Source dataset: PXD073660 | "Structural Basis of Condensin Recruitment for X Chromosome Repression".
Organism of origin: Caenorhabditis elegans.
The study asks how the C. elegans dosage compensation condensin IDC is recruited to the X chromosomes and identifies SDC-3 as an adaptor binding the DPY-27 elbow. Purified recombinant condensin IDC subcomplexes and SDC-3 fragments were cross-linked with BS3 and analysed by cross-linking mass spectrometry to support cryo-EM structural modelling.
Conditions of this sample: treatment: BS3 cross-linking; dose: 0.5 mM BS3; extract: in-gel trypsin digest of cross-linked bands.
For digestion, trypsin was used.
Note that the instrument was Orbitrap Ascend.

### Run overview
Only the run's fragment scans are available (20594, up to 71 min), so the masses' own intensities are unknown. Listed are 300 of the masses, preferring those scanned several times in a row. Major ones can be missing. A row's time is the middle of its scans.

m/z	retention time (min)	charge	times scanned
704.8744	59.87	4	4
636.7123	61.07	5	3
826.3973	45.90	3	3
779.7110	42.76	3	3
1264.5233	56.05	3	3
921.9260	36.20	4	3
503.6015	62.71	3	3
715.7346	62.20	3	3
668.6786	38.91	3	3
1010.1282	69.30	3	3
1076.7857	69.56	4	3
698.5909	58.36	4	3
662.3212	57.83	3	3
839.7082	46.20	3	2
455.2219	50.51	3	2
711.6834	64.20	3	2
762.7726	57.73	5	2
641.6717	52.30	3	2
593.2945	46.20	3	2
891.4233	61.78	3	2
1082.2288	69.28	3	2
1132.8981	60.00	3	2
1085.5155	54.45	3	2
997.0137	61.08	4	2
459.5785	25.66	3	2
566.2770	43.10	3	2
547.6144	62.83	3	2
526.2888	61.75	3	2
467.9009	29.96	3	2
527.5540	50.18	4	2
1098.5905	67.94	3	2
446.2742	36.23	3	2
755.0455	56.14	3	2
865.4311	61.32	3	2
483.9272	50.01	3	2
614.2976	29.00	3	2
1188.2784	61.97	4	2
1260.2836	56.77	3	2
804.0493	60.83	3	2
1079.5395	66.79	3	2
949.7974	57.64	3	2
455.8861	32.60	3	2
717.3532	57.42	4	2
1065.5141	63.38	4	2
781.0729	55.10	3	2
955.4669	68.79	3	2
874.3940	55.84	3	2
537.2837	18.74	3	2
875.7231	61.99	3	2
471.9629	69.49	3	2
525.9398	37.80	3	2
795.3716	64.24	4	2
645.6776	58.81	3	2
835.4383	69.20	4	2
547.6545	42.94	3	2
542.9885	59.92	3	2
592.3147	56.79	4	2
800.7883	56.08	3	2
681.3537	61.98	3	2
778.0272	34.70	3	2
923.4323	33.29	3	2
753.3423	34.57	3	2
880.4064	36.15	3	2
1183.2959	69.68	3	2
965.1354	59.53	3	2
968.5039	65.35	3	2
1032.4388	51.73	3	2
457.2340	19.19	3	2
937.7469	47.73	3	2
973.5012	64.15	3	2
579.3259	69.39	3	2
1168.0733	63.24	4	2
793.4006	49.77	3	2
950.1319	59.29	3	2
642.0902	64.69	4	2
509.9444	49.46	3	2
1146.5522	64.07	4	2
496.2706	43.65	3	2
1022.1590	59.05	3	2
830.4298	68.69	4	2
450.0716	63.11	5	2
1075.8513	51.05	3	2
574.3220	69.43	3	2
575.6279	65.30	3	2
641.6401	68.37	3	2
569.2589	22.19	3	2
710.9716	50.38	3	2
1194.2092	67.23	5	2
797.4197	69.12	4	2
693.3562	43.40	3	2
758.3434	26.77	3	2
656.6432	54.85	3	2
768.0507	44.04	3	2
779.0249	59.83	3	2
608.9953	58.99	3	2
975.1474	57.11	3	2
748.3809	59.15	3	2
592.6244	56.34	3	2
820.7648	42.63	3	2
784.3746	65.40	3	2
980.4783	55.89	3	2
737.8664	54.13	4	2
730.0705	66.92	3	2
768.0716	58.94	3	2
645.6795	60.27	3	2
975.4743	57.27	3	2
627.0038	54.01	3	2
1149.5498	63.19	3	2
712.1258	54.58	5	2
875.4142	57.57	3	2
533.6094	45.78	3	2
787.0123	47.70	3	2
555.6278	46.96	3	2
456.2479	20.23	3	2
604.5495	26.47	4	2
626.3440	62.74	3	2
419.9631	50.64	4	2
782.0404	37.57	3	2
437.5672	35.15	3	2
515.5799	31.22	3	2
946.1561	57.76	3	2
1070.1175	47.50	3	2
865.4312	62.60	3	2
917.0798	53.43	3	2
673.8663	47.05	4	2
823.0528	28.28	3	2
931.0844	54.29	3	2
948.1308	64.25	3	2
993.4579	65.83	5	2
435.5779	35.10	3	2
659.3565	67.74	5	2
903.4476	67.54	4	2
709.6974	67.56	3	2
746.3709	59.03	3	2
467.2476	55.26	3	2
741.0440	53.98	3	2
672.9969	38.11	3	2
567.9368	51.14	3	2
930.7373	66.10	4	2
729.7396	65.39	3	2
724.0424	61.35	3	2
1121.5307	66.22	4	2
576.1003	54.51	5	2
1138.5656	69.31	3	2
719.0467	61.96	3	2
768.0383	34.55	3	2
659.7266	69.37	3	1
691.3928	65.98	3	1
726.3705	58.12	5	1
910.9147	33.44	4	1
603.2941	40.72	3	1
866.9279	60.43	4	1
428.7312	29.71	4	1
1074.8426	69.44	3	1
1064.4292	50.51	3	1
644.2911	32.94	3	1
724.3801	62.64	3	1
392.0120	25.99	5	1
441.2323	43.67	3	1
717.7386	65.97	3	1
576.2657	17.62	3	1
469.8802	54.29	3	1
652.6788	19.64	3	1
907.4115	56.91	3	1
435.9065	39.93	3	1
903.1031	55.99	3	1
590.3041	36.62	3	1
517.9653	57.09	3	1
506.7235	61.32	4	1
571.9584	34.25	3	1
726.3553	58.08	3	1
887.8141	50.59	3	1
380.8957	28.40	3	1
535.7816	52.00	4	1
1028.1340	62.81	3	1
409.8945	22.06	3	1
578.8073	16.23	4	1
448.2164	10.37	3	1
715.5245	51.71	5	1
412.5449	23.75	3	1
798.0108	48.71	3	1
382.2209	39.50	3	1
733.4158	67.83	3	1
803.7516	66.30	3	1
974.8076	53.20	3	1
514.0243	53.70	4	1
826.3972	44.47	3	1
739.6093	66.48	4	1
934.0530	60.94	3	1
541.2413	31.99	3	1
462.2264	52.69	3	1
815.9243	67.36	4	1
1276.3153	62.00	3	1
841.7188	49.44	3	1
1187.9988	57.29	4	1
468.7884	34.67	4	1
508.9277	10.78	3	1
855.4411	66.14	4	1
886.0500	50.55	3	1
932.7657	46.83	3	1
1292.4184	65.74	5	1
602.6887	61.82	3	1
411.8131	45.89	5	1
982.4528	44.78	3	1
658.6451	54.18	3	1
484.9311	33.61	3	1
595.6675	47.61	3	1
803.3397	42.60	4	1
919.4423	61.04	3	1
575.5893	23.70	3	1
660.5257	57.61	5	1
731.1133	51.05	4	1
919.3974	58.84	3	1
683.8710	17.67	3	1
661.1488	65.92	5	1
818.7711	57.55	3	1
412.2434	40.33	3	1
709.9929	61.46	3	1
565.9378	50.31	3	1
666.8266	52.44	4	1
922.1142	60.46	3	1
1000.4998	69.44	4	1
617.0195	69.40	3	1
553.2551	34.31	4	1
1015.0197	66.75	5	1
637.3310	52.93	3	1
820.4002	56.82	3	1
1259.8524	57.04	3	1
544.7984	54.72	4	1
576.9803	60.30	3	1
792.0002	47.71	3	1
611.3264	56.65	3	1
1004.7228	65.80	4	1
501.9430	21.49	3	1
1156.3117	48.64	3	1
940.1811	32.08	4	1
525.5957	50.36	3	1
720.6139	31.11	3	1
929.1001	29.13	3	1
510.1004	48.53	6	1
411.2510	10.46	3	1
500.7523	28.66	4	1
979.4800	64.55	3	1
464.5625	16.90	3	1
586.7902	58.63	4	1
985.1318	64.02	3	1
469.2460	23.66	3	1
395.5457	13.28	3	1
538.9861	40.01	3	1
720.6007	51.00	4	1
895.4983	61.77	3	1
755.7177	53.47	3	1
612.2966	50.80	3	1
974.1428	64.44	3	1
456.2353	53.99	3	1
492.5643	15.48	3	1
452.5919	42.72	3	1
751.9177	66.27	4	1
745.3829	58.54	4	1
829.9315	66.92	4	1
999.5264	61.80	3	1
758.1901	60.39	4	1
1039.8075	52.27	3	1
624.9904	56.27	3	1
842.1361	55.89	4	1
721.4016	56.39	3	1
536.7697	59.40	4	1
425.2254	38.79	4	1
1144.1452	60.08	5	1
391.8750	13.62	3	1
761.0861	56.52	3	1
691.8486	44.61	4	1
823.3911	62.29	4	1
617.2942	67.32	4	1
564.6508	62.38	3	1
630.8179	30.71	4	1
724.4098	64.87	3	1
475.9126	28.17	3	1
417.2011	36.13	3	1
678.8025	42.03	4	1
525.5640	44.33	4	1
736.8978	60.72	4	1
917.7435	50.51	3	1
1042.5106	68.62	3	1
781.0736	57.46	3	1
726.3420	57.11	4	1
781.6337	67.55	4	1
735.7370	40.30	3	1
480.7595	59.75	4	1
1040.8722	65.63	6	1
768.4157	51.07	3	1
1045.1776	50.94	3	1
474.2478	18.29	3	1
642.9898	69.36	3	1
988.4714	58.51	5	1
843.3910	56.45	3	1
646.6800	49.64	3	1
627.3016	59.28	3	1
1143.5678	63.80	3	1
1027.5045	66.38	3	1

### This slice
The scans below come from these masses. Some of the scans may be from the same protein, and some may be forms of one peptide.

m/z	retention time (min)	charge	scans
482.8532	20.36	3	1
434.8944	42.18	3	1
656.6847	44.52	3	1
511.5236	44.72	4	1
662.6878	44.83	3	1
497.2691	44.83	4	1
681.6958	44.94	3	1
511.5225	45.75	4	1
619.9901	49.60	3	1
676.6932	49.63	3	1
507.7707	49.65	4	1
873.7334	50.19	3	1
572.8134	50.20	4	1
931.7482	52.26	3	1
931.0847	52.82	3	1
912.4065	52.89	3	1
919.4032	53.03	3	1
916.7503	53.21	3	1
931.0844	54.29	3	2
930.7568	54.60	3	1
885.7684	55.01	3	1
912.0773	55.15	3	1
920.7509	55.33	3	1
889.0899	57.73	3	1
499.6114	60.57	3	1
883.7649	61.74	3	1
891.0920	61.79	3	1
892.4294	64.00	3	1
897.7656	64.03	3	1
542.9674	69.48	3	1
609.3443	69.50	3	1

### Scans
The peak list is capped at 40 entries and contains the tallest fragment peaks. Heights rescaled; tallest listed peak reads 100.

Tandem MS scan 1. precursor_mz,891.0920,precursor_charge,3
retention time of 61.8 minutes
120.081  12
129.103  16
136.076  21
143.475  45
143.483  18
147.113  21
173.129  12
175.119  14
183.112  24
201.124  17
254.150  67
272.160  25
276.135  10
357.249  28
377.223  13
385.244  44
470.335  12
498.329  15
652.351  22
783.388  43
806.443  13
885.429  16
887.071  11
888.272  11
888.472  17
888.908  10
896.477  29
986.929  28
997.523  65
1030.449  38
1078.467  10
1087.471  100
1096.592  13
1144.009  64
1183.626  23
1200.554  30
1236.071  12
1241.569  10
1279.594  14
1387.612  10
Matched peaks: 120.081: imm F; 129.103: y1-H2O; 136.076: imm Y; 147.113: y1; 173.129: a2; 183.112: b2-H2O; 201.124: b2; 254.150: b3-H2O; 272.160: b3; 276.135: int. FQ; 357.249: a4; 377.223: y3; 385.244: b4; 470.335: a5; 498.329: b5; 652.351: y5; 783.388: y6; 896.477: y7; 986.929: y17^2+; 997.523: y8; 1030.449: y18^2+; 1078.467: y19-H2O^2+; 1087.471: y19^2+; 1096.592: y9; 1144.009: y20^2+; 1183.626: y10; 1200.554: y21^2+; 1236.071: y22^2+; 1241.569: b12; 1279.594: y23^2+
First choice: LSALINSGGNYESC[Carbamidomethyl]SVTIMFQMVK with a sodium ion in place of a proton (+21.982 Da) (unlocalised), probable, 90%

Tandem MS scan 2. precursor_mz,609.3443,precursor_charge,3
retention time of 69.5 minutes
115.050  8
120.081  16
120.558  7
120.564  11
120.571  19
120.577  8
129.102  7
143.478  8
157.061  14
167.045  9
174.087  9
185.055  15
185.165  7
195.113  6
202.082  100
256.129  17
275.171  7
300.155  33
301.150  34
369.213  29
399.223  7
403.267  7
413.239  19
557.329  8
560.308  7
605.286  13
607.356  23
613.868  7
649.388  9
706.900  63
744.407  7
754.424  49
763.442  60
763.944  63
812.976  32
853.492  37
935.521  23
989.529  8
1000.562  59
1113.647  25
Matched peaks: 120.081: imm F; 129.102: y1-H2O; 174.087: a2; 185.055: b2-NH3; 202.082: b2; 275.171: y3; 300.155: int. IDA; 301.150: b3; 399.223: int. VIDA; 403.267: y4; 413.239: int. IDAL; 557.329: y10^2+; 607.356: y6; 613.868: y11^2+; 649.388: y12^2+; 706.900: y13^2+; 754.424: y7; 763.442: y14^2+; 763.944: y14^2+ iso1; 812.976: y15^2+; 853.492: y8; 1000.562: y9; 1113.647: y10
First choice: SNVIDALLFVFGFKAGK, secure, 99%

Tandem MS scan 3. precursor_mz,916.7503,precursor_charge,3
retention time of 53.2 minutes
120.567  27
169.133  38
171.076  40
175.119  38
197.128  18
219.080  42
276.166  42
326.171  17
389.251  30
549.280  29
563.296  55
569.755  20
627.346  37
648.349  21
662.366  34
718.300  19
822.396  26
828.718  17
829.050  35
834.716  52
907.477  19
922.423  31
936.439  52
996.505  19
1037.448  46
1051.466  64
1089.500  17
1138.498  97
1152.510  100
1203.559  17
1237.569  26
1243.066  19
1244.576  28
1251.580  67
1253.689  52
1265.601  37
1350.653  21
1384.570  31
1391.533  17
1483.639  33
Matched peaks: 169.133: int. PV-CO; 175.119: y1; 197.128: int. PV; 219.080: a2; 276.166: y2; 326.171: int. PVE; 389.251: y3; 563.296: y4; 662.366: y5; 718.300: int. PVENYD; 822.396: y6; 936.439: y7; 1051.466: y8; 1152.510: y9; 1243.066: y20-NH3^2+; 1251.580: y20^2+; 1265.601: y10; 1384.570: b11; 1483.639: b12
First choice: DMPVENYDKYEVLTDNC[Carbamidomethyl]VC[Propionamide]ITR, probable, 90%

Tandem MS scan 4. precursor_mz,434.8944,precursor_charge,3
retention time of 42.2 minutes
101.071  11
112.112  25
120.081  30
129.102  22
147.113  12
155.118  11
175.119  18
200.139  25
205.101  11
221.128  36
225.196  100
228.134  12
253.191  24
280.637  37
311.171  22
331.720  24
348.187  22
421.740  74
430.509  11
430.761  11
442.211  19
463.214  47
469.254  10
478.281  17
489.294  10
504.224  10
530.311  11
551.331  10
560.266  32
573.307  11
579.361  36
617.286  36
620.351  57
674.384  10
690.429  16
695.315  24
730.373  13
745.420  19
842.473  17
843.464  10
Matched peaks: 129.102: y1-H2O; 147.113: y1; 200.139: a2; 228.134: b2; 280.637: y6^2+; 311.171: b3-H2O; 348.187: y4; 442.211: b4-H2O; 463.214: y5; 560.266: y6; 573.307: b5; 617.286: y7; 730.373: y8; 843.464: y9
First choice: NLTMILGPN[Deamidated]GSGK, secure, 98%

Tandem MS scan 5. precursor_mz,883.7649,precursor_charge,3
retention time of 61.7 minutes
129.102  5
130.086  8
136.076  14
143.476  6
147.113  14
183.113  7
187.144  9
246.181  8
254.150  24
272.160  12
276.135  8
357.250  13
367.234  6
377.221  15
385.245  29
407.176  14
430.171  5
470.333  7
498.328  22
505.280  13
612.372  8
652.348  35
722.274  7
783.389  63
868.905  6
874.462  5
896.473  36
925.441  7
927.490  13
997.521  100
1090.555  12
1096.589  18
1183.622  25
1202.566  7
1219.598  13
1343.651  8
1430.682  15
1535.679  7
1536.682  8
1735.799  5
Against scan 1, the neutral mass is about 21.98 Da lighter. Shared peaks include scan 1's y1, y3, y5, y6, y7, y8, y9 and y10. Shifted by that mass: that scan's b12 to 1219.598.
Matched peaks: 129.102: y1-H2O; 130.086: y1-NH3; 136.076: imm Y; 147.113: y1; 183.113: b2-H2O; 246.181: y2; 254.150: b3-H2O; 272.160: b3; 276.135: int. FQ; 357.250: a4; 367.234: b4-H2O; 377.221: y3; 385.245: b4; 407.176: int. MFQ; 470.333: a5; 498.328: b5; 505.280: y4; 612.372: b6; 652.348: y5; 783.389: y6; 896.473: y7; 927.490: b10; 997.521: y8; 1090.555: b11; 1096.589: y9; 1183.622: y10; 1202.566: b12-NH3; 1219.598: b12; 1343.651: y11; 1430.682: y12; 1535.679: b15-H2O; 1536.682: b15-H2O iso1; 1735.799: b17-H2O
First choice: LSALINSGGNYESC[Carbamidomethyl]SVTIMFQMVK, secure, 99%

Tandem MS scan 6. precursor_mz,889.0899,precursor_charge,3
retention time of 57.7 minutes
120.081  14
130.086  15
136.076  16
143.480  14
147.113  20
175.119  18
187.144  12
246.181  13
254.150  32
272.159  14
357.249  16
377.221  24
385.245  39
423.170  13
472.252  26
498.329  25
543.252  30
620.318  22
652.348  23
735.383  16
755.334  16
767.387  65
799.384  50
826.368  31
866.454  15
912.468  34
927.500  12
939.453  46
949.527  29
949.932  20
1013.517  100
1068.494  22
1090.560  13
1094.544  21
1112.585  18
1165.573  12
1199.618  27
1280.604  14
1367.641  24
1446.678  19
Relative to scan 5, the neutral mass is about 15.97 Da heavier. Recurring here: scan 5's b3, b4, b5, b11, y1, y2, y3 and y5. Shifted by that mass: that scan's y7 to 912.468, y8 to 1013.517, y9 to 1112.585, y10 to 1199.618, y12 to 1446.678.
Matched peaks: 120.081: imm F; 130.086: y1-NH3; 136.076: imm Y; 147.113: y1; 246.181: y2; 254.150: b3-H2O; 272.159: b3; 357.249: a4; 377.221: y3; 385.245: b4; 423.170: int. M[Oxidation]FQ; 498.329: b5; 652.348: y5; 735.383: y6-CH4SO; 799.384: y6; 912.468: y7; 1013.517: y8; 1090.560: b11; 1112.585: y9; 1199.618: y10; 1446.678: y12
First choice: LSALINSGGNYESC[Carbamidomethyl]SVTIM[Oxidation]FQMVK, secure, 99%

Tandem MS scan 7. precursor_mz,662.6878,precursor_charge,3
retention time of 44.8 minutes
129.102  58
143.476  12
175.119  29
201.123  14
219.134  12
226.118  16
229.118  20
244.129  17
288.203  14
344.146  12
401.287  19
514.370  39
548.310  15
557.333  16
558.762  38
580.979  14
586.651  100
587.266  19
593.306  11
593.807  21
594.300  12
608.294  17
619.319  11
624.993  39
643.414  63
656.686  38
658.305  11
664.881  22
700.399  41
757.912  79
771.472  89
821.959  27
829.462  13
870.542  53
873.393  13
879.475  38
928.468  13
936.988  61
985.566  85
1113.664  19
Matched peaks: 175.119: y1; 201.123: a2; 229.118: b2; 244.129: int. DK; 288.203: y2; 344.146: b3; 401.287: y3; 514.370: y4; 548.310: y14^3+; 557.333: y9^2+; 558.762: b10^2+; 586.651: y15^3+; 587.266: b5; 608.294: b11^2+; 624.993: y16^3+; 643.414: y5; 656.686: prec-H2O^3+; 658.305: b6; 664.881: y11^2+; 700.399: y12^2+; 757.912: y13^2+; 771.472: y6; 821.959: y14^2+; 870.542: y7; 873.393: b8; 879.475: y15^2+; 928.468: y16-NH3^2+; 936.988: y16^2+; 985.566: y8; 1113.664: y9
First choice: IDDKDASQKDVQELLLR, secure, 99%

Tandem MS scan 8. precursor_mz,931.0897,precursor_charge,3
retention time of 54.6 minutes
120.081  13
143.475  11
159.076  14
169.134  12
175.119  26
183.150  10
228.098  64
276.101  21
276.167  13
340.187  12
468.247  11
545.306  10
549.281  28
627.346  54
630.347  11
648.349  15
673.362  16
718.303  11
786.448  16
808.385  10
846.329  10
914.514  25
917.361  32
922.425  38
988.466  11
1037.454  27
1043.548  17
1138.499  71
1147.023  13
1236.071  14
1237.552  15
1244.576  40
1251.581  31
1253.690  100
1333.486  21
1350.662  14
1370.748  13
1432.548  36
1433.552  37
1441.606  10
Matched peaks: 175.119: y1; 276.101: a2; 276.167: y2; 549.281: y4; 630.347: y5-H2O; 648.349: y5; 718.303: int. PVENYD; 808.385: y6; 922.425: y7; 1037.454: y8; 1138.499: y9; 1236.071: y20-NH3^2+; 1244.576: y20^2+; 1251.581: y10; 1350.662: y11; 1441.606: b11
First choice: [Carbamidomethyl]-DMPVENYDKYEVLTDNC[Carbamidomethyl]VC[Carbamidomethyl]ITR, outside chance, 15%; D[Carbamidomethyl]MPVENYDKYEVLTDNC[Carbamidomethyl]VC[Carbamidomethyl]ITR, outside chance, 15%

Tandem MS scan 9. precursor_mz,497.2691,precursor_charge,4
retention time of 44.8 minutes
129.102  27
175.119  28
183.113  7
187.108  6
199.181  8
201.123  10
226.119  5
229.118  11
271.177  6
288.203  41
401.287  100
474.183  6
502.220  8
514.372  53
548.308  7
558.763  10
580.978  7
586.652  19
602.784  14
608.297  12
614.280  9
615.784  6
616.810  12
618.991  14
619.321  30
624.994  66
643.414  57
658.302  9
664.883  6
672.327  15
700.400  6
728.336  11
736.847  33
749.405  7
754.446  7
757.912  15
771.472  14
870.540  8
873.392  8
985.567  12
The same neutral mass as scan 7, at another charge and at about the same time. Recurring here: that scan's y7, y8, y11^2+, y12^2+, y13^2+, y14^3+, y15^3+ and y16^3+.
Matched peaks: 175.119: y1; 201.123: a2; 229.118: b2; 271.177: y2-NH3; 288.203: y2; 401.287: y3; 474.183: int. DDKD; 514.372: y4; 548.308: y14^3+; 558.763: b10^2+; 586.652: y15^3+; 608.297: b11^2+; 624.994: y16^3+; 643.414: y5; 658.302: b6; 664.883: y11^2+; 672.327: b12^2+; 700.400: y12^2+; 728.336: b13-NH3^2+; 736.847: b13^2+; 749.405: y13-NH3^2+; 754.446: y6-NH3; 757.912: y13^2+; 771.472: y6; 870.540: y7; 873.392: b8; 985.567: y8
First choice: IDDKDASQKDVQELLLR, secure, 99%

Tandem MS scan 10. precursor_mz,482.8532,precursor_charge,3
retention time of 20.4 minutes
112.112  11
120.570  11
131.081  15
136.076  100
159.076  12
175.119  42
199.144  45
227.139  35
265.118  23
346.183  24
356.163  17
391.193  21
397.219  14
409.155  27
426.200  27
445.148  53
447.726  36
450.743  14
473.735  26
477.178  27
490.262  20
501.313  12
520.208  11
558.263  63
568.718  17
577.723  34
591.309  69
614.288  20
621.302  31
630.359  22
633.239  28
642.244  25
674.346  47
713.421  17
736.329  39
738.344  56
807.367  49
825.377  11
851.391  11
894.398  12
Matched peaks: 136.076: imm Y; 175.119: y1; 265.118: a2; 346.183: y3; 477.178: prec-NH3^3+; 520.208: y9^2+; 558.263: y5; 568.718: y10-H2O^2+; 577.723: y10^2+; 633.239: y11-H2O^2+; 642.244: y11^2+
First choice: YEDQISDPDGNR with a calcium ion in place of two protons (+37.947 Da) (unlocalised), probable, 90%

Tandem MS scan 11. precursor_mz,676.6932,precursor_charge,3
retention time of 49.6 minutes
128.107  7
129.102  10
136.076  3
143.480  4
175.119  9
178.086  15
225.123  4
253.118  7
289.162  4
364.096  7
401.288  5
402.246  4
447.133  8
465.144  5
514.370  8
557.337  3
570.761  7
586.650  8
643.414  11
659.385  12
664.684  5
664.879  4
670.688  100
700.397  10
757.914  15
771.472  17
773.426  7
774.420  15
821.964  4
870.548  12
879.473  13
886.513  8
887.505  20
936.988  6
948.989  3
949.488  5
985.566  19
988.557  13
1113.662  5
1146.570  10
Relative to scan 9, the neutral mass is about 42.01 Da heavier. Shared peaks include scan 9's y5, y6, y7, y8, y11^2+, y12^2+, y13^2+ and y15^3+.
Matched peaks: 128.107: a1; 175.119: y1; 253.118: b2-H2O; 401.288: y3; 514.370: y4; 557.337: y9^2+; 570.761: b10-H2O^2+; 586.650: y15^3+; 643.414: y5; 664.879: y11^2+; 670.688: prec-H2O^3+; 700.397: y12^2+; 757.914: y13^2+; 771.472: y6; 821.964: y14^2+; 870.548: y7; 879.473: y15^2+; 936.988: y16^2+; 985.566: y8; 1113.662: y9
First choice: [Acetyl]-IDDKDASQKDVQELLLR, probable, 85%

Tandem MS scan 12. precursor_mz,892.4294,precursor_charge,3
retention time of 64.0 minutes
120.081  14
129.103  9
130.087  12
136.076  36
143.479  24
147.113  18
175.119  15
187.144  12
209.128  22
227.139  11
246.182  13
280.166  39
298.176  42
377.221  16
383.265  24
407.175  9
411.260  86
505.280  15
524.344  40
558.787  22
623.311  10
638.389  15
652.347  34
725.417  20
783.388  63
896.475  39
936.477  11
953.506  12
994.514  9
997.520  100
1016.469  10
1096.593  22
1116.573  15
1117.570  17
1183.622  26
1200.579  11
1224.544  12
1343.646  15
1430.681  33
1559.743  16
Relative to scan 5, this peptide measures about 25.99 Da heavier. Recurring here: that scan's y5, y6, y7, y8, y9, y10, y11 and y12. Moved by the same mass: scan 5's b11 to 1116.573.
Matched peaks: 120.081: imm F; 129.103: y1-H2O; 130.087: y1-NH3; 136.076: imm Y; 147.113: y1; 209.128: b2-H2O; 227.139: b2; 246.182: y2; 280.166: b3-H2O; 298.176: b3; 377.221: y3; 383.265: a4; 407.175: int. MFQ; 411.260: b4; 505.280: y4; 524.344: b5; 638.389: b6; 652.347: y5; 725.417: b7; 783.388: y6; 896.475: y7; 936.477: b10-NH3; 953.506: b10; 997.520: y8; 1096.593: y9; 1116.573: b11; 1117.570: b11 iso1; 1183.622: y10; 1343.646: y11; 1430.681: y12; 1559.743: y13
First choice: [Delta:H(2)C(2)]-LSALINSGGNYESC[Carbamidomethyl]SVTIMFQMVK, probable, 90%

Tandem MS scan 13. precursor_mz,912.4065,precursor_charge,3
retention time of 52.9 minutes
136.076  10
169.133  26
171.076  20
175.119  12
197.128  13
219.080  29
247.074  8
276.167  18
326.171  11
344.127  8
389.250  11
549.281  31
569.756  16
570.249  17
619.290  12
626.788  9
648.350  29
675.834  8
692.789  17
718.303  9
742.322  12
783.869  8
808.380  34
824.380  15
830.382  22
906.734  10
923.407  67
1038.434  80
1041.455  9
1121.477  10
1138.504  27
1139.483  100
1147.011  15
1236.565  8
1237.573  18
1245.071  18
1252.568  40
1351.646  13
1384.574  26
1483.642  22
Compared with scan 3, the neutral mass is about 13.03 Da lighter. Recurring here: that scan's b11, b12, y1, y2 and y3. Moved by the same mass, divided by the ion's charge: scan 3's y7 to 923.407, y8 to 1038.434, y9 to 1139.483, y10 to 1252.568, y20^2+ to 1245.071.
Matched peaks: 136.076: imm Y; 169.133: int. PV-CO; 175.119: y1; 197.128: int. PV; 219.080: a2; 247.074: b2; 276.167: y2; 326.171: int. PVE; 344.127: b3; 389.250: y3; 549.281: y4; 570.249: y9^2+; 626.788: y10^2+; 648.350: y5; 692.789: b11^2+; 718.303: int. PVENYD; 742.322: b12^2+; 808.380: y6; 830.382: y20^3+; 906.734: prec-NH3^3+; 923.407: y7; 1038.434: y8; 1121.477: y9-H2O; 1138.504: y18-NH3^2+; 1139.483: y9; 1147.011: y18^2+; 1236.565: y20-NH3^2+; 1245.071: y20^2+; 1252.568: y10; 1351.646: y11; 1384.574: b11; 1483.642: b12
First choice: DMPVENYDKYEVLTDN[Deamidated]C[Carbamidomethyl]VC[Carbamidomethyl]ITR, secure, 99%

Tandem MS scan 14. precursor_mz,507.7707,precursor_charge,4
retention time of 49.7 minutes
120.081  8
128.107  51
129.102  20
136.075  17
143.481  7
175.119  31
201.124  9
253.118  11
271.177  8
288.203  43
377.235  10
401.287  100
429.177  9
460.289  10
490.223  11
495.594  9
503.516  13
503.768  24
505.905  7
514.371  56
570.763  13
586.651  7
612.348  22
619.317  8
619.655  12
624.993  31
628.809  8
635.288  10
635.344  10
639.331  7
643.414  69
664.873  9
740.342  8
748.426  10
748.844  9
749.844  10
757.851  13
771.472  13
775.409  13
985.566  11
The same neutral mass as scan 11, at another charge and at about the same time. The peaks in common include that scan's y1, y3, y4, y5, y6, y8 and y15^3+.
Matched peaks: 128.107: a1; 175.119: y1; 253.118: b2-H2O; 271.177: y2-NH3; 288.203: y2; 377.235: y6-H2O^2+; 401.287: y3; 503.516: prec-NH3^4+; 503.768: prec-NH3^4+ iso1; 514.371: y4; 570.763: b10-H2O^2+; 586.651: y15^3+; 624.993: y16^3+; 643.414: y5; 748.844: b13-H2O^2+; 757.851: b13^2+; 771.472: y6; 985.566: y8
First choice: [Acetyl]-IDDKDASQKDVQELLLR, probable, 85%

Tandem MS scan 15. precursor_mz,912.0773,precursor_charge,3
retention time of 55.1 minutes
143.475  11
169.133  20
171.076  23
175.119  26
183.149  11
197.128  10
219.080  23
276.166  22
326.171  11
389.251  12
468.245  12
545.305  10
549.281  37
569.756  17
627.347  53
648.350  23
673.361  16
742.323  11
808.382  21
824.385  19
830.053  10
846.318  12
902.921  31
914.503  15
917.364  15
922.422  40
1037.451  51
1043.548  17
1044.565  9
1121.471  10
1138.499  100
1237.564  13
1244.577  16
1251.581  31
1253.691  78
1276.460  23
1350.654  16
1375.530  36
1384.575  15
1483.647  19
Relative to scan 13, the neutral mass is about 0.99 Da lighter. Shared peaks include that scan's b12, b12^2+, y1, y2, y3, y4, y5 and y6. Moved by the same mass, divided by the ion's charge: scan 13's y7 to 922.422, y8 to 1037.451, y9 to 1138.499, y9^2+ to 569.756, y10 to 1251.581.
Matched peaks: 169.133: int. PV-CO; 175.119: y1; 197.128: int. PV; 219.080: a2; 276.166: y2; 326.171: int. PVE; 389.251: y3; 549.281: y4; 569.756: y9^2+; 648.350: y5; 742.323: b12^2+; 808.382: y6; 830.053: y20^3+; 922.422: y7; 1037.451: y8; 1121.471: y9-NH3; 1138.499: y9; 1244.577: y20^2+; 1251.581: y10; 1350.654: y11; 1384.575: b11; 1483.647: b12
First choice: DMPVENYDKYEVLTDNC[Carbamidomethyl]VC[Carbamidomethyl]ITR, secure, 99%

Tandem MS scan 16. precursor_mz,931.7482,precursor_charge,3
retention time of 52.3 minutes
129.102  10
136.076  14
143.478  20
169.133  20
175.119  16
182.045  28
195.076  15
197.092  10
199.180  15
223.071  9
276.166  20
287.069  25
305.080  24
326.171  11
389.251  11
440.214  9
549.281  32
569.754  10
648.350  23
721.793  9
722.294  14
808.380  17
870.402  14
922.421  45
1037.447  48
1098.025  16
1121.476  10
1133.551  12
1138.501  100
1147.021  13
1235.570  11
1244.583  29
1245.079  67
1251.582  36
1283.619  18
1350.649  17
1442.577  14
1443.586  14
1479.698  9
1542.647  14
Matched peaks: 136.076: imm Y; 175.119: y1; 276.166: y2; 326.171: int. PVE; 389.251: y3; 440.214: int. PVEN; 549.281: y4; 569.754: y9^2+; 648.350: y5; 722.294: b11^2+; 808.380: y6; 922.421: y7; 1037.447: y8; 1121.476: y9-NH3; 1138.501: y9; 1235.570: y20-H2O^2+; 1244.583: y20^2+; 1245.079: y20^2+ iso1; 1251.582: y10; 1350.649: y11; 1443.586: b11; 1479.698: y12; 1542.647: b12
First choice: [Carbamyl]-DM[Oxidation]PVENYDKYEVLTDNC[Carbamidomethyl]VC[Carbamidomethyl]ITR, uncertain, 40%; DM[Oxidation]PVENYDK[Carbamyl]YEVLTDNC[Carbamidomethyl]VC[Carbamidomethyl]ITR, outside chance, 20%

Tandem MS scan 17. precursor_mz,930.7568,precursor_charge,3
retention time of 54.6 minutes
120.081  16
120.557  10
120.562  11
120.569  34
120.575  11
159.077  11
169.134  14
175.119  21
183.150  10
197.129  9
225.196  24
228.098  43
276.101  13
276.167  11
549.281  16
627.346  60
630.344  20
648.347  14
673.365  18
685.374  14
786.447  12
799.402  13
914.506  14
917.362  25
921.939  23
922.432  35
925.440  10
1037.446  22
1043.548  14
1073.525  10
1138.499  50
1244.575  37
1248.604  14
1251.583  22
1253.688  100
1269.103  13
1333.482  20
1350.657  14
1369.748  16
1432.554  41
Matched peaks: 175.119: y1; 276.167: y2; 549.281: y4; 630.344: y5-H2O; 648.347: y5; 922.432: y7; 1037.446: y8; 1138.499: y9; 1251.583: y10; 1350.657: y11
First choice: [Dimethyl]-DMPVENYDK[Dimethyl]YEVLTDNC[Carbamidomethyl]VC[Carbamidomethyl]ITR, uncertain, 40%

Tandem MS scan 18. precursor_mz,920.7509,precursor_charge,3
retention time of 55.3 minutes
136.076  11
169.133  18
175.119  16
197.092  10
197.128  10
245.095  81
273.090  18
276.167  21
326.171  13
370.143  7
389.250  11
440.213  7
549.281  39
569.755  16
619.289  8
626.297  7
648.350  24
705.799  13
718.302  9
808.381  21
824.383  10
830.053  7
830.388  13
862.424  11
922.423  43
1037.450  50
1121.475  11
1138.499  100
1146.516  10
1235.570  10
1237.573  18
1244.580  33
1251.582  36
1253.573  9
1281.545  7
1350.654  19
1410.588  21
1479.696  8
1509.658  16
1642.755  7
Against scan 15, this peptide measures about 26.02 Da heavier. Recurring here: scan 15's y7, y8, y9, y9^2+, y10, y11, y20^2+ and y20^3+. Moved by the same mass: that scan's b11 to 1410.588, b12 to 1509.658.
Matched peaks: 136.076: imm Y; 169.133: int. PV-CO; 175.119: y1; 197.128: int. PV; 245.095: a2; 273.090: b2; 276.167: y2; 326.171: int. PVE; 370.143: b3; 389.250: y3; 440.213: int. PVEN; 549.281: y4; 569.755: y9^2+; 626.297: y10^2+; 648.350: y5; 705.799: b11^2+; 718.302: int. PVENYD; 808.381: y6; 830.053: y20^3+; 830.388: y20^3+ iso1; 922.423: y7; 1037.450: y8; 1121.475: y9-NH3; 1138.499: y9; 1146.516: y18^2+; 1235.570: y20-H2O^2+; 1244.580: y20^2+; 1251.582: y10; 1281.545: b10; 1350.654: y11; 1410.588: b11; 1479.696: y12; 1509.658: b12; 1642.755: y13
First choice: [Delta:H(2)C(2)]-DMPVENYDKYEVLTDNC[Carbamidomethyl]VC[Carbamidomethyl]ITR, favoured, 80%

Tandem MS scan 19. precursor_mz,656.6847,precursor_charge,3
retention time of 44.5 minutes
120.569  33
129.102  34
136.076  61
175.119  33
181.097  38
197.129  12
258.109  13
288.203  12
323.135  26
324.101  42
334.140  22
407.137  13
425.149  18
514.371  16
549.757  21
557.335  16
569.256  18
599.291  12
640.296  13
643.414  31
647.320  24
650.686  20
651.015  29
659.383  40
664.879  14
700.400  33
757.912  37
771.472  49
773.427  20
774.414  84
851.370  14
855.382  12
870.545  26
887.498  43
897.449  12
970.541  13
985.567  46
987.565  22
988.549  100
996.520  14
Matched peaks: 175.119: y1; 288.203: y2; 514.371: y4; 549.757: b10^2+; 557.335: y9^2+; 569.256: b5; 599.291: b11^2+; 640.296: b6; 643.414: y5; 650.686: prec-H2O^3+; 651.015: prec-NH3^3+; 664.879: y11^2+; 700.400: y12^2+; 757.912: y13^2+; 771.472: y6; 855.382: b8; 870.545: y7; 985.567: y8
First choice: ID[Dehydrated]DKDASQKDVQELLLR, uncertain, 40%; IDD[Dehydrated]KDASQKDVQELLLR, uncertain, 40%

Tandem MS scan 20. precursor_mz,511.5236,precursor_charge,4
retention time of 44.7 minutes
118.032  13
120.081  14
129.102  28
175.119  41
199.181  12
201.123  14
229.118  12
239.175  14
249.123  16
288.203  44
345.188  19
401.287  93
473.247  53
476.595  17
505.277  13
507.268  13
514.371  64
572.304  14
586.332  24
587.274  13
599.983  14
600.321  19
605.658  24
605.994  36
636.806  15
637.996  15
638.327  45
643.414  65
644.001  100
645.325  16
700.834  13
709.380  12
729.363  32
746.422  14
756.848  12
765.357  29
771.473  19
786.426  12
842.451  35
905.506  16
Matched peaks: 175.119: y1; 201.123: a2; 229.118: b2; 288.203: y2; 401.287: y3; 507.268: prec-NH3^4+; 514.371: y4; 587.274: b10^2+; 605.658: y15^3+; 605.994: y15^3+ iso1; 636.806: b11^2+; 643.414: y5; 644.001: y16^3+; 700.834: b12^2+; 756.848: b13-NH3^2+; 765.357: b13^2+; 771.473: y6; 786.426: y13^2+
First choice: IDDKD[Carbamidomethyl]ASQKDVQELLLR, outside chance, 30%; IDDKDASQK[Carbamidomethyl]DVQELLLR, outside chance, 20%; IDDKDASQKD[Carbamidomethyl]VQELLLR, outside chance, 10%; IDDK[Carbamidomethyl]DASQKDVQELLLR, outside chance, 10%

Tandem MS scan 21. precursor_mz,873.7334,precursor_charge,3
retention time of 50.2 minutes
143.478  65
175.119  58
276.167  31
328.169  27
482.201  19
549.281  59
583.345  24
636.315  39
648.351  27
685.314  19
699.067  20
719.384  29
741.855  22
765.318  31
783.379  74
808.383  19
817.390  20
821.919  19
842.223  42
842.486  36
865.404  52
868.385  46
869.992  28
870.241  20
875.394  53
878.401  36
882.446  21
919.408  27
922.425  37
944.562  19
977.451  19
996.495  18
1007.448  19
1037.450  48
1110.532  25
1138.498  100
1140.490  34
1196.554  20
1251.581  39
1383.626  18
Relative to scan 15, this peptide measures about 115.03 Da lighter. Recurring here: scan 15's y2, y4, y5, y6, y7, y8, y9 and y10.
Matched peaks: 175.119: y1; 276.167: y2; 328.169: b3; 549.281: y4; 648.351: y5; 808.383: y6; 922.425: y7; 1037.450: y8; 1138.498: y9; 1251.581: y10
First choice: MPVENYDKYEVLTDNC[Carbamidomethyl]VC[Carbamidomethyl]ITR, secure, 99%

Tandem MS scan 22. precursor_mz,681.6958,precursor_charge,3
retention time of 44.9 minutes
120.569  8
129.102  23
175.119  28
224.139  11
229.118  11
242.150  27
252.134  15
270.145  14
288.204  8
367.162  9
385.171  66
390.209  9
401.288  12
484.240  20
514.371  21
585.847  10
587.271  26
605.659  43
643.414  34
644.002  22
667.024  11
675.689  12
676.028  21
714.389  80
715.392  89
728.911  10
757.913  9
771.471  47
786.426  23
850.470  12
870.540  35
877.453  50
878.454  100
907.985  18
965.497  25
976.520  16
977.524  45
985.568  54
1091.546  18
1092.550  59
Compared with scan 9, the neutral mass is about 57.02 Da heavier. The peaks in common include scan 9's y1, y2, y3, y4, y5, y6, y7 and y8. Shifted by that mass, divided by the ion's charge: scan 9's y12^2+ to 728.911, y13^2+ to 786.426, y15^3+ to 605.659, y16^3+ to 644.002.
Matched peaks: 175.119: y1; 229.118: b2; 288.204: y2; 401.288: y3; 514.371: y4; 585.847: y9^2+; 587.271: b5; 605.659: y15^3+; 643.414: y5; 644.002: y16^3+; 675.689: prec-H2O^3+; 676.028: prec-H2O^3+ iso1; 728.911: y12^2+; 771.471: y6; 786.426: y13^2+; 850.470: y14^2+; 870.540: y7; 907.985: y15^2+; 965.497: y16^2+; 985.568: y8
First choice: IDDKDASQK[Carbamidomethyl]DVQELLLR, probable, 85%

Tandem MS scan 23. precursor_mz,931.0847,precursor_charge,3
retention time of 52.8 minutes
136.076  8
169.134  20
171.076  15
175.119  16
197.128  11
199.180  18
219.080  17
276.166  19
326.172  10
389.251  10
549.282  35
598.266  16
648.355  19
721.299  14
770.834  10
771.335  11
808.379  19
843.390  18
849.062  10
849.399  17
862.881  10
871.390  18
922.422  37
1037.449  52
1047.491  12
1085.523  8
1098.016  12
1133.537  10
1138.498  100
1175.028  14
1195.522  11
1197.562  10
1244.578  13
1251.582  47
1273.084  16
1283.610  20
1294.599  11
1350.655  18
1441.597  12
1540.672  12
Matched peaks: 136.076: imm Y; 169.134: int. PV-CO; 175.119: y1; 197.128: int. PV; 219.080: a2; 276.166: y2; 326.172: int. PVE; 389.251: y3; 549.282: y4; 648.355: y5; 721.299: b11^2+; 770.834: b12^2+; 771.335: b12^2+ iso1; 808.379: y6; 849.062: y20^3+; 849.399: y20^3+ iso1; 922.422: y7; 1037.449: y8; 1138.498: y9; 1175.028: y18^2+; 1251.582: y10; 1273.084: y20^2+; 1350.655: y11; 1441.597: b11; 1540.672: b12
First choice: DMPVENYDK[Carbamidomethyl]YEVLTDNC[Carbamidomethyl]VC[Carbamidomethyl]ITR, outside chance, 30%; DMPVENYD[Carbamidomethyl]KYEVLTDNC[Carbamidomethyl]VC[Carbamidomethyl]ITR, outside chance, 15%; DMPVENYDKYE[Carbamidomethyl]VLTDNC[Carbamidomethyl]VC[Carbamidomethyl]ITR, outside chance, 15%; DMPVE[Carbamidomethyl]NYDKYEVLTDNC[Carbamidomethyl]VC[Carbamidomethyl]ITR, outside chance, 15%

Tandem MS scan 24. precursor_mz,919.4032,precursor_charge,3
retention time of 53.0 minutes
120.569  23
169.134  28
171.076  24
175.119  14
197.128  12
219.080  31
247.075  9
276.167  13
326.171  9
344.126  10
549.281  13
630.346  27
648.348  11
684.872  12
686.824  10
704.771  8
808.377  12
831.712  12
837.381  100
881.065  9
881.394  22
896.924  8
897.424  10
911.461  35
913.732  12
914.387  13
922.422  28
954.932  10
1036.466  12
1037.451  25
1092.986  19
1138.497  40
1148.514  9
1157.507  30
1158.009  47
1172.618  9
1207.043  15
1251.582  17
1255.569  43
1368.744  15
Matched peaks: none made
First choice: unknown

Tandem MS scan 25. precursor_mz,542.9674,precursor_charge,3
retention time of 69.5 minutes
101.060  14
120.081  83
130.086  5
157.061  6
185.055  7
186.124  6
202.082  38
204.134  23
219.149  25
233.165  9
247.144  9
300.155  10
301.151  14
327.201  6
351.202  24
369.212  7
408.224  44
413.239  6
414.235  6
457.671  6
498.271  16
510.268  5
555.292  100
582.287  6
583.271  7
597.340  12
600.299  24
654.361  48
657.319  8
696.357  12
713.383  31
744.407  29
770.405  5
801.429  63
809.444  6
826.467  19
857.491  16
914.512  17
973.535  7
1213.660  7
Matched peaks: none made
First choice: unknown

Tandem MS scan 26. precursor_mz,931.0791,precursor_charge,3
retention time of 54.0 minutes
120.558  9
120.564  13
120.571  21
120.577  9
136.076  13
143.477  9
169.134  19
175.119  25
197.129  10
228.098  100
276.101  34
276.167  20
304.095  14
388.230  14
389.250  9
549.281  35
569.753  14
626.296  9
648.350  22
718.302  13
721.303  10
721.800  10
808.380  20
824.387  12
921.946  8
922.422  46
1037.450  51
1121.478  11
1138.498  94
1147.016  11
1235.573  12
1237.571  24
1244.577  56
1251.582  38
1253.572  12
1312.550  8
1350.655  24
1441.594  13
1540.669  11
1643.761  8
Matched peaks: 136.076: imm Y; 169.134: int. PV-CO; 175.119: y1; 197.129: int. PV; 276.101: a2; 276.167: y2; 304.095: b2; 389.250: y3; 549.281: y4; 569.753: y9^2+; 626.296: y10^2+; 648.350: y5; 718.302: int. PVENYD; 721.303: b11^2+; 721.800: b11^2+ iso1; 808.380: y6; 922.422: y7; 1037.450: y8; 1121.478: y9-NH3; 1138.498: y9; 1235.573: y20-H2O^2+; 1244.577: y20^2+; 1251.582: y10; 1312.550: b10; 1350.655: y11; 1441.594: b11; 1540.669: b12
First choice: D[Carbamidomethyl]MPVENYDKYEVLTDNC[Carbamidomethyl]VC[Carbamidomethyl]ITR, outside chance, 25%; [Carbamidomethyl]-DMPVENYDKYEVLTDNC[Carbamidomethyl]VC[Carbamidomethyl]ITR, outside chance, 10%; DM[Carbamidomethyl]PVENYDKYEVLTDNC[Carbamidomethyl]VC[Carbamidomethyl]ITR, outside chance, 5%

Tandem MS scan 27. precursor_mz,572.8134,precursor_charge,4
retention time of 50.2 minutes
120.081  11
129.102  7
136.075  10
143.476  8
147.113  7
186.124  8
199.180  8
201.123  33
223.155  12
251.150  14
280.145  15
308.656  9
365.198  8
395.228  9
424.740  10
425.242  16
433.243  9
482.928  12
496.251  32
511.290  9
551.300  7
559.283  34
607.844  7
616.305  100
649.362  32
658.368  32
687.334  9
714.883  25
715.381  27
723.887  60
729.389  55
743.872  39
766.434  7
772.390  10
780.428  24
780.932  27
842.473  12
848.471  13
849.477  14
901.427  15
Matched peaks: 120.081: imm F; 129.102: y1-H2O; 147.113: y1; 186.124: y2-H2O; 223.155: a2; 251.150: b2; 280.145: y6^2+; 308.656: y7^2+; 365.198: y8^2+; 482.928: b12^3+; 551.300: b9^2+; 559.283: y6; 607.844: b10^2+; 616.305: y7; 649.362: b11-H2O^2+; 658.368: b11^2+; 714.883: b12-H2O^2+; 715.381: b12-H2O^2+ iso1; 723.887: b12^2+; 729.389: y8; 780.428: b13^2+; 780.932: b13^2+ iso1; 842.473: y9
First choice: HILGPFH[Carbamidomethyl]KNLTMILGPNGSGK, outside chance, 20%; HILGPFHK[Carbamidomethyl]NLTMILGPNGSGK, outside chance, 20%

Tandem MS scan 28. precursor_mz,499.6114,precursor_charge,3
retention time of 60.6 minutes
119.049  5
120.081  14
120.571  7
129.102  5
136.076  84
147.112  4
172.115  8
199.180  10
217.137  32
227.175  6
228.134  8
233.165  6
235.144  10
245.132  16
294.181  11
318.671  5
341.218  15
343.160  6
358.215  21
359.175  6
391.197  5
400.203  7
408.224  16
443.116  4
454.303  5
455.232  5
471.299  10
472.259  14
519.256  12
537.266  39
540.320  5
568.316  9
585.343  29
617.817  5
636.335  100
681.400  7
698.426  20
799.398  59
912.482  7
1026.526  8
Matched peaks: 120.081: imm F; 129.102: y1-H2O; 136.076: imm Y; 147.112: y1; 199.180: int. II-CO; 217.137: a2; 227.175: int. II; 228.134: int. LN; 245.132: b2; 294.181: y2; 318.671: y5^2+; 341.218: int. ILN; 343.160: int. VEN; 358.215: b3; 391.197: y3-NH3; 400.203: y6^2+; 408.224: y3; 454.303: int. IILN; 471.299: b4; 519.256: y4-H2O; 537.266: y4; 568.316: b5-NH3; 585.343: b5; 636.335: y5; 681.400: b6-NH3; 698.426: b6; 799.398: y6; 912.482: y7; 1026.526: y8
First choice: MIILNIYVENFK, secure, 99%

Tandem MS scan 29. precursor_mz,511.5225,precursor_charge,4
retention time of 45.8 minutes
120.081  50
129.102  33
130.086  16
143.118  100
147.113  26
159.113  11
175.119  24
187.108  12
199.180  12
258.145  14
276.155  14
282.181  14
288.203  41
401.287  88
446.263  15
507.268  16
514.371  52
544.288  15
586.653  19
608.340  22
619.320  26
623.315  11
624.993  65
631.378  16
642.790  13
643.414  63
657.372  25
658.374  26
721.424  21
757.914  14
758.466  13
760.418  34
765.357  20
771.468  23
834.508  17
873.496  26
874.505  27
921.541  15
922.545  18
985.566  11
Same neutral mass as scan 22, at another charge. A modification may sit on another residue here, which would move the fragments between the two sites. Recurring here: that scan's y1, y2, y3, y4, y5, y6 and y8.
Matched peaks: 143.118: a1; 175.119: y1; 258.145: a2; 288.203: y2; 401.287: y3; 507.268: prec-NH3^4+; 514.371: y4; 586.653: y15^3+; 624.993: y16^3+; 643.414: y5; 757.914: y13^2+; 765.357: b13^2+; 771.468: y6; 985.566: y8
First choice: [Carbamidomethyl]-IDDKDASQKDVQELLLR, uncertain, 55%; IDDK[Carbamidomethyl]DASQKDVQELLLR, outside chance, 15%; ID[Carbamidomethyl]DKDASQKDVQELLLR, outside chance, 5%; IDD[Carbamidomethyl]KDASQKDVQELLLR, outside chance, 5%

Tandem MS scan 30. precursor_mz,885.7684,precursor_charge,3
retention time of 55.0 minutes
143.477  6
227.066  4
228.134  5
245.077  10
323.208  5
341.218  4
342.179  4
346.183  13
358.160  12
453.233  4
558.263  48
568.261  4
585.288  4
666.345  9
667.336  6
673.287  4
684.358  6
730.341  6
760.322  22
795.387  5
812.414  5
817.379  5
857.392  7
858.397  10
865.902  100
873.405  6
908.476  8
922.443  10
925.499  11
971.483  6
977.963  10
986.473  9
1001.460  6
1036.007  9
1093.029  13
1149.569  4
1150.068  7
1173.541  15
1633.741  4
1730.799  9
Matched peaks: 227.066: b2-H2O; 228.134: int. LN; 245.077: b2; 323.208: int. PPK; 341.218: int. LLN; 342.179: int. NVQ; 346.183: y3; 358.160: b3; 453.233: b4-H2O; 558.263: y5; 568.261: b5-NH3; 585.288: b5; 666.345: b6-H2O; 667.336: b6-NH3; 673.287: y6; 684.358: b6; 730.341: int. PPKYED; 760.322: y7; 795.387: b7-NH3; 812.414: b7; 817.379: y14^2+; 857.392: y15-NH3^2+; 865.902: y15^2+; 873.405: y8; 908.476: b8-NH3; 922.443: y16^2+; 925.499: b8; 977.963: y17-NH3^2+; 986.473: y17^2+; 1001.460: y9; 1036.007: y18^2+; 1093.029: y19^2+; 1149.569: y20^2+; 1150.068: y20^2+ iso1; 1633.741: y14; 1730.799: y15
First choice: EDLLNVQIPPKYEDQISDPDGNR, secure, 99%

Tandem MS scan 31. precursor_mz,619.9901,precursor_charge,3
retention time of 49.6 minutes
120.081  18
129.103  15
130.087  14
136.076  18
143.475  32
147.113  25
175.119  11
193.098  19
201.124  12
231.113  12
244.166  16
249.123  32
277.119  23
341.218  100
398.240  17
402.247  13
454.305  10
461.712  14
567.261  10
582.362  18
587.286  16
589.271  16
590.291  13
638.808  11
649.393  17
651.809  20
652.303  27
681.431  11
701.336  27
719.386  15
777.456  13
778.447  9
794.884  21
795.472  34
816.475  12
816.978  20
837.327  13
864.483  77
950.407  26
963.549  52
Matched peaks: 129.103: y1-H2O; 130.087: y1-NH3; 136.076: imm Y; 147.113: y1; 193.098: a1; 244.166: y2; 341.218: y3; 398.240: y7^2+; 454.305: y4; 582.362: y5; 589.271: b9^2+; 638.808: b10^2+; 681.431: y6; 778.447: y7-NH3; 795.472: y7; 837.327: b6; 950.407: b7
First choice: [Carbamidomethyl]-YDEKEDLLNVQIPPK, outside chance, 30%; YDEK[Carbamidomethyl]EDLLNVQIPPK, outside chance, 15%; YD[Carbamidomethyl]EKEDLLNVQIPPK, outside chance, 10%; YDEKED[Carbamidomethyl]LLNVQIPPK, outside chance, 5%

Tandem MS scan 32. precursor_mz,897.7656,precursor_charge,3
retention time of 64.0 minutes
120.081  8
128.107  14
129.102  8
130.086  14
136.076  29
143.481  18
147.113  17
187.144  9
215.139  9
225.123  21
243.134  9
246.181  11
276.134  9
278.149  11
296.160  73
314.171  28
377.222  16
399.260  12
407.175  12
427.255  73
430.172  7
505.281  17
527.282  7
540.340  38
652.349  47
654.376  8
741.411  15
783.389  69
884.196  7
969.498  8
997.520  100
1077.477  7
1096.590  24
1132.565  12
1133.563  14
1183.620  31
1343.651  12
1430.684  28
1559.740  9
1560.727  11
Relative to scan 5, this peptide measures about 42.00 Da heavier. The peaks in common include scan 5's y4, y5, y6, y8, y9, y10, y11 and y12. Shifted by that mass: that scan's b3 to 314.171, b4 to 427.255, b5 to 540.340, b6 to 654.376, b10 to 969.498.
Matched peaks: 120.081: imm F; 128.107: a1; 129.102: y1-H2O; 130.086: y1-NH3; 136.076: imm Y; 147.113: y1; 215.139: a2; 225.123: b2-H2O; 243.134: b2; 246.181: y2; 276.134: int. FQ; 296.160: b3-H2O; 314.171: b3; 377.222: y3; 399.260: a4; 407.175: int. MFQ; 427.255: b4; 505.281: y4; 540.340: b5; 652.349: y5; 654.376: b6; 741.411: b7; 783.389: y6; 969.498: b10; 997.520: y8; 1096.590: y9; 1132.565: b11; 1133.563: b11 iso1; 1183.620: y10; 1343.651: y11; 1430.684: y12
First choice: [Acetyl]-LSALINSGGNYESC[Carbamidomethyl]SVTIMFQMVK, probable, 90%

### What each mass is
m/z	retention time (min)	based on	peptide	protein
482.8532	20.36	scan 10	YEDQISDPDGNR with a calcium ion in place of two protons (+37.947 Da) (unlocalised)	dpy-27
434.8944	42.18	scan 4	NLTMILGPN[Deamidated]GSGK	dpy-27
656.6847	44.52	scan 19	ID[Dehydrated]DKDASQKDVQELLLR (site uncertain)	dpy-27
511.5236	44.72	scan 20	IDDKD[Carbamidomethyl]ASQKDVQELLLR (only a guess)	dpy-27, if the peptide is right
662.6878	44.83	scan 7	IDDKDASQKDVQELLLR	dpy-27
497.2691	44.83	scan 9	IDDKDASQKDVQELLLR	dpy-27
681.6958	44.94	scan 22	IDDKDASQK[Carbamidomethyl]DVQELLLR	dpy-27
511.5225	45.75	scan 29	[Carbamidomethyl]-IDDKDASQKDVQELLLR (site uncertain)	dpy-27
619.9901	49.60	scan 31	[Carbamidomethyl]-YDEKEDLLNVQIPPK (only a guess)	dpy-27, if the peptide is right
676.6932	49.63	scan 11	[Acetyl]-IDDKDASQKDVQELLLR	dpy-27
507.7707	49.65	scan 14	[Acetyl]-IDDKDASQKDVQELLLR	dpy-27
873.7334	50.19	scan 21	MPVENYDKYEVLTDNC[Carbamidomethyl]VC[Carbamidomethyl]ITR	dpy-27
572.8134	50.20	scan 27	HILGPFH[Carbamidomethyl]KNLTMILGPNGSGK (only a guess)	dpy-27, if the peptide is right
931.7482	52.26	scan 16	[Carbamyl]-DM[Oxidation]PVENYDKYEVLTDNC[Carbamidomethyl]VC[Carbamidomethyl]ITR (only a guess)	dpy-27, if the peptide is right
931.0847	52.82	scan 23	DMPVENYDK[Carbamidomethyl]YEVLTDNC[Carbamidomethyl]VC[Carbamidomethyl]ITR (only a guess)	dpy-27, if the peptide is right
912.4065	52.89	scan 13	DMPVENYDKYEVLTDN[Deamidated]C[Carbamidomethyl]VC[Carbamidomethyl]ITR	dpy-27
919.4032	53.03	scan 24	unknown	-
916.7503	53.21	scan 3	DMPVENYDKYEVLTDNC[Carbamidomethyl]VC[Propionamide]ITR	dpy-27
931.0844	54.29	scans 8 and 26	D[Carbamidomethyl]MPVENYDKYEVLTDNC[Carbamidomethyl]VC[Carbamidomethyl]ITR (only a guess)	dpy-27, if the peptide is right
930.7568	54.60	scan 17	[Dimethyl]-DMPVENYDK[Dimethyl]YEVLTDNC[Carbamidomethyl]VC[Carbamidomethyl]ITR (only a guess)	dpy-27, if the peptide is right
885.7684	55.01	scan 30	EDLLNVQIPPKYEDQISDPDGNR	dpy-27
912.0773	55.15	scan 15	DMPVENYDKYEVLTDNC[Carbamidomethyl]VC[Carbamidomethyl]ITR	dpy-27
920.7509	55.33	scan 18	[Delta:H(2)C(2)]-DMPVENYDKYEVLTDNC[Carbamidomethyl]VC[Carbamidomethyl]ITR (uncertain)	dpy-27, if the peptide is right
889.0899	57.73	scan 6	LSALINSGGNYESC[Carbamidomethyl]SVTIM[Oxidation]FQMVK	dpy-27
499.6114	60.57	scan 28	MIILNIYVENFK	dpy-27
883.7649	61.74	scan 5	LSALINSGGNYESC[Carbamidomethyl]SVTIMFQMVK	dpy-27
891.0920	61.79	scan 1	LSALINSGGNYESC[Carbamidomethyl]SVTIMFQMVK, carrying a sodium ion in place of a proton (+21.982 Da) at an undetermined site	dpy-27
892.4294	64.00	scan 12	[Delta:H(2)C(2)]-LSALINSGGNYESC[Carbamidomethyl]SVTIMFQMVK	dpy-27
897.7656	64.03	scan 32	[Acetyl]-LSALINSGGNYESC[Carbamidomethyl]SVTIMFQMVK	dpy-27
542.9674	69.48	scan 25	unknown	-
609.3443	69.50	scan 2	SNVIDALLFVFGFKAGK	dpy-27

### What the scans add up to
- Scans 1, 2, 3, 4, 5, 6, 7, 9, 10, 11, 12, 13, 14, 15, 19, 21, 22, 28, 29, 30 and 32: 9 peptides of Chromosome condensation protein dpy-27 (dpy-27, P48996). These scans cover residues 68-102, 116-145, 151-196 and 208-224 of its 1469 residues. Scans 8, 16, 17, 18, 20, 23, 26, 27 and 31 may belong here too.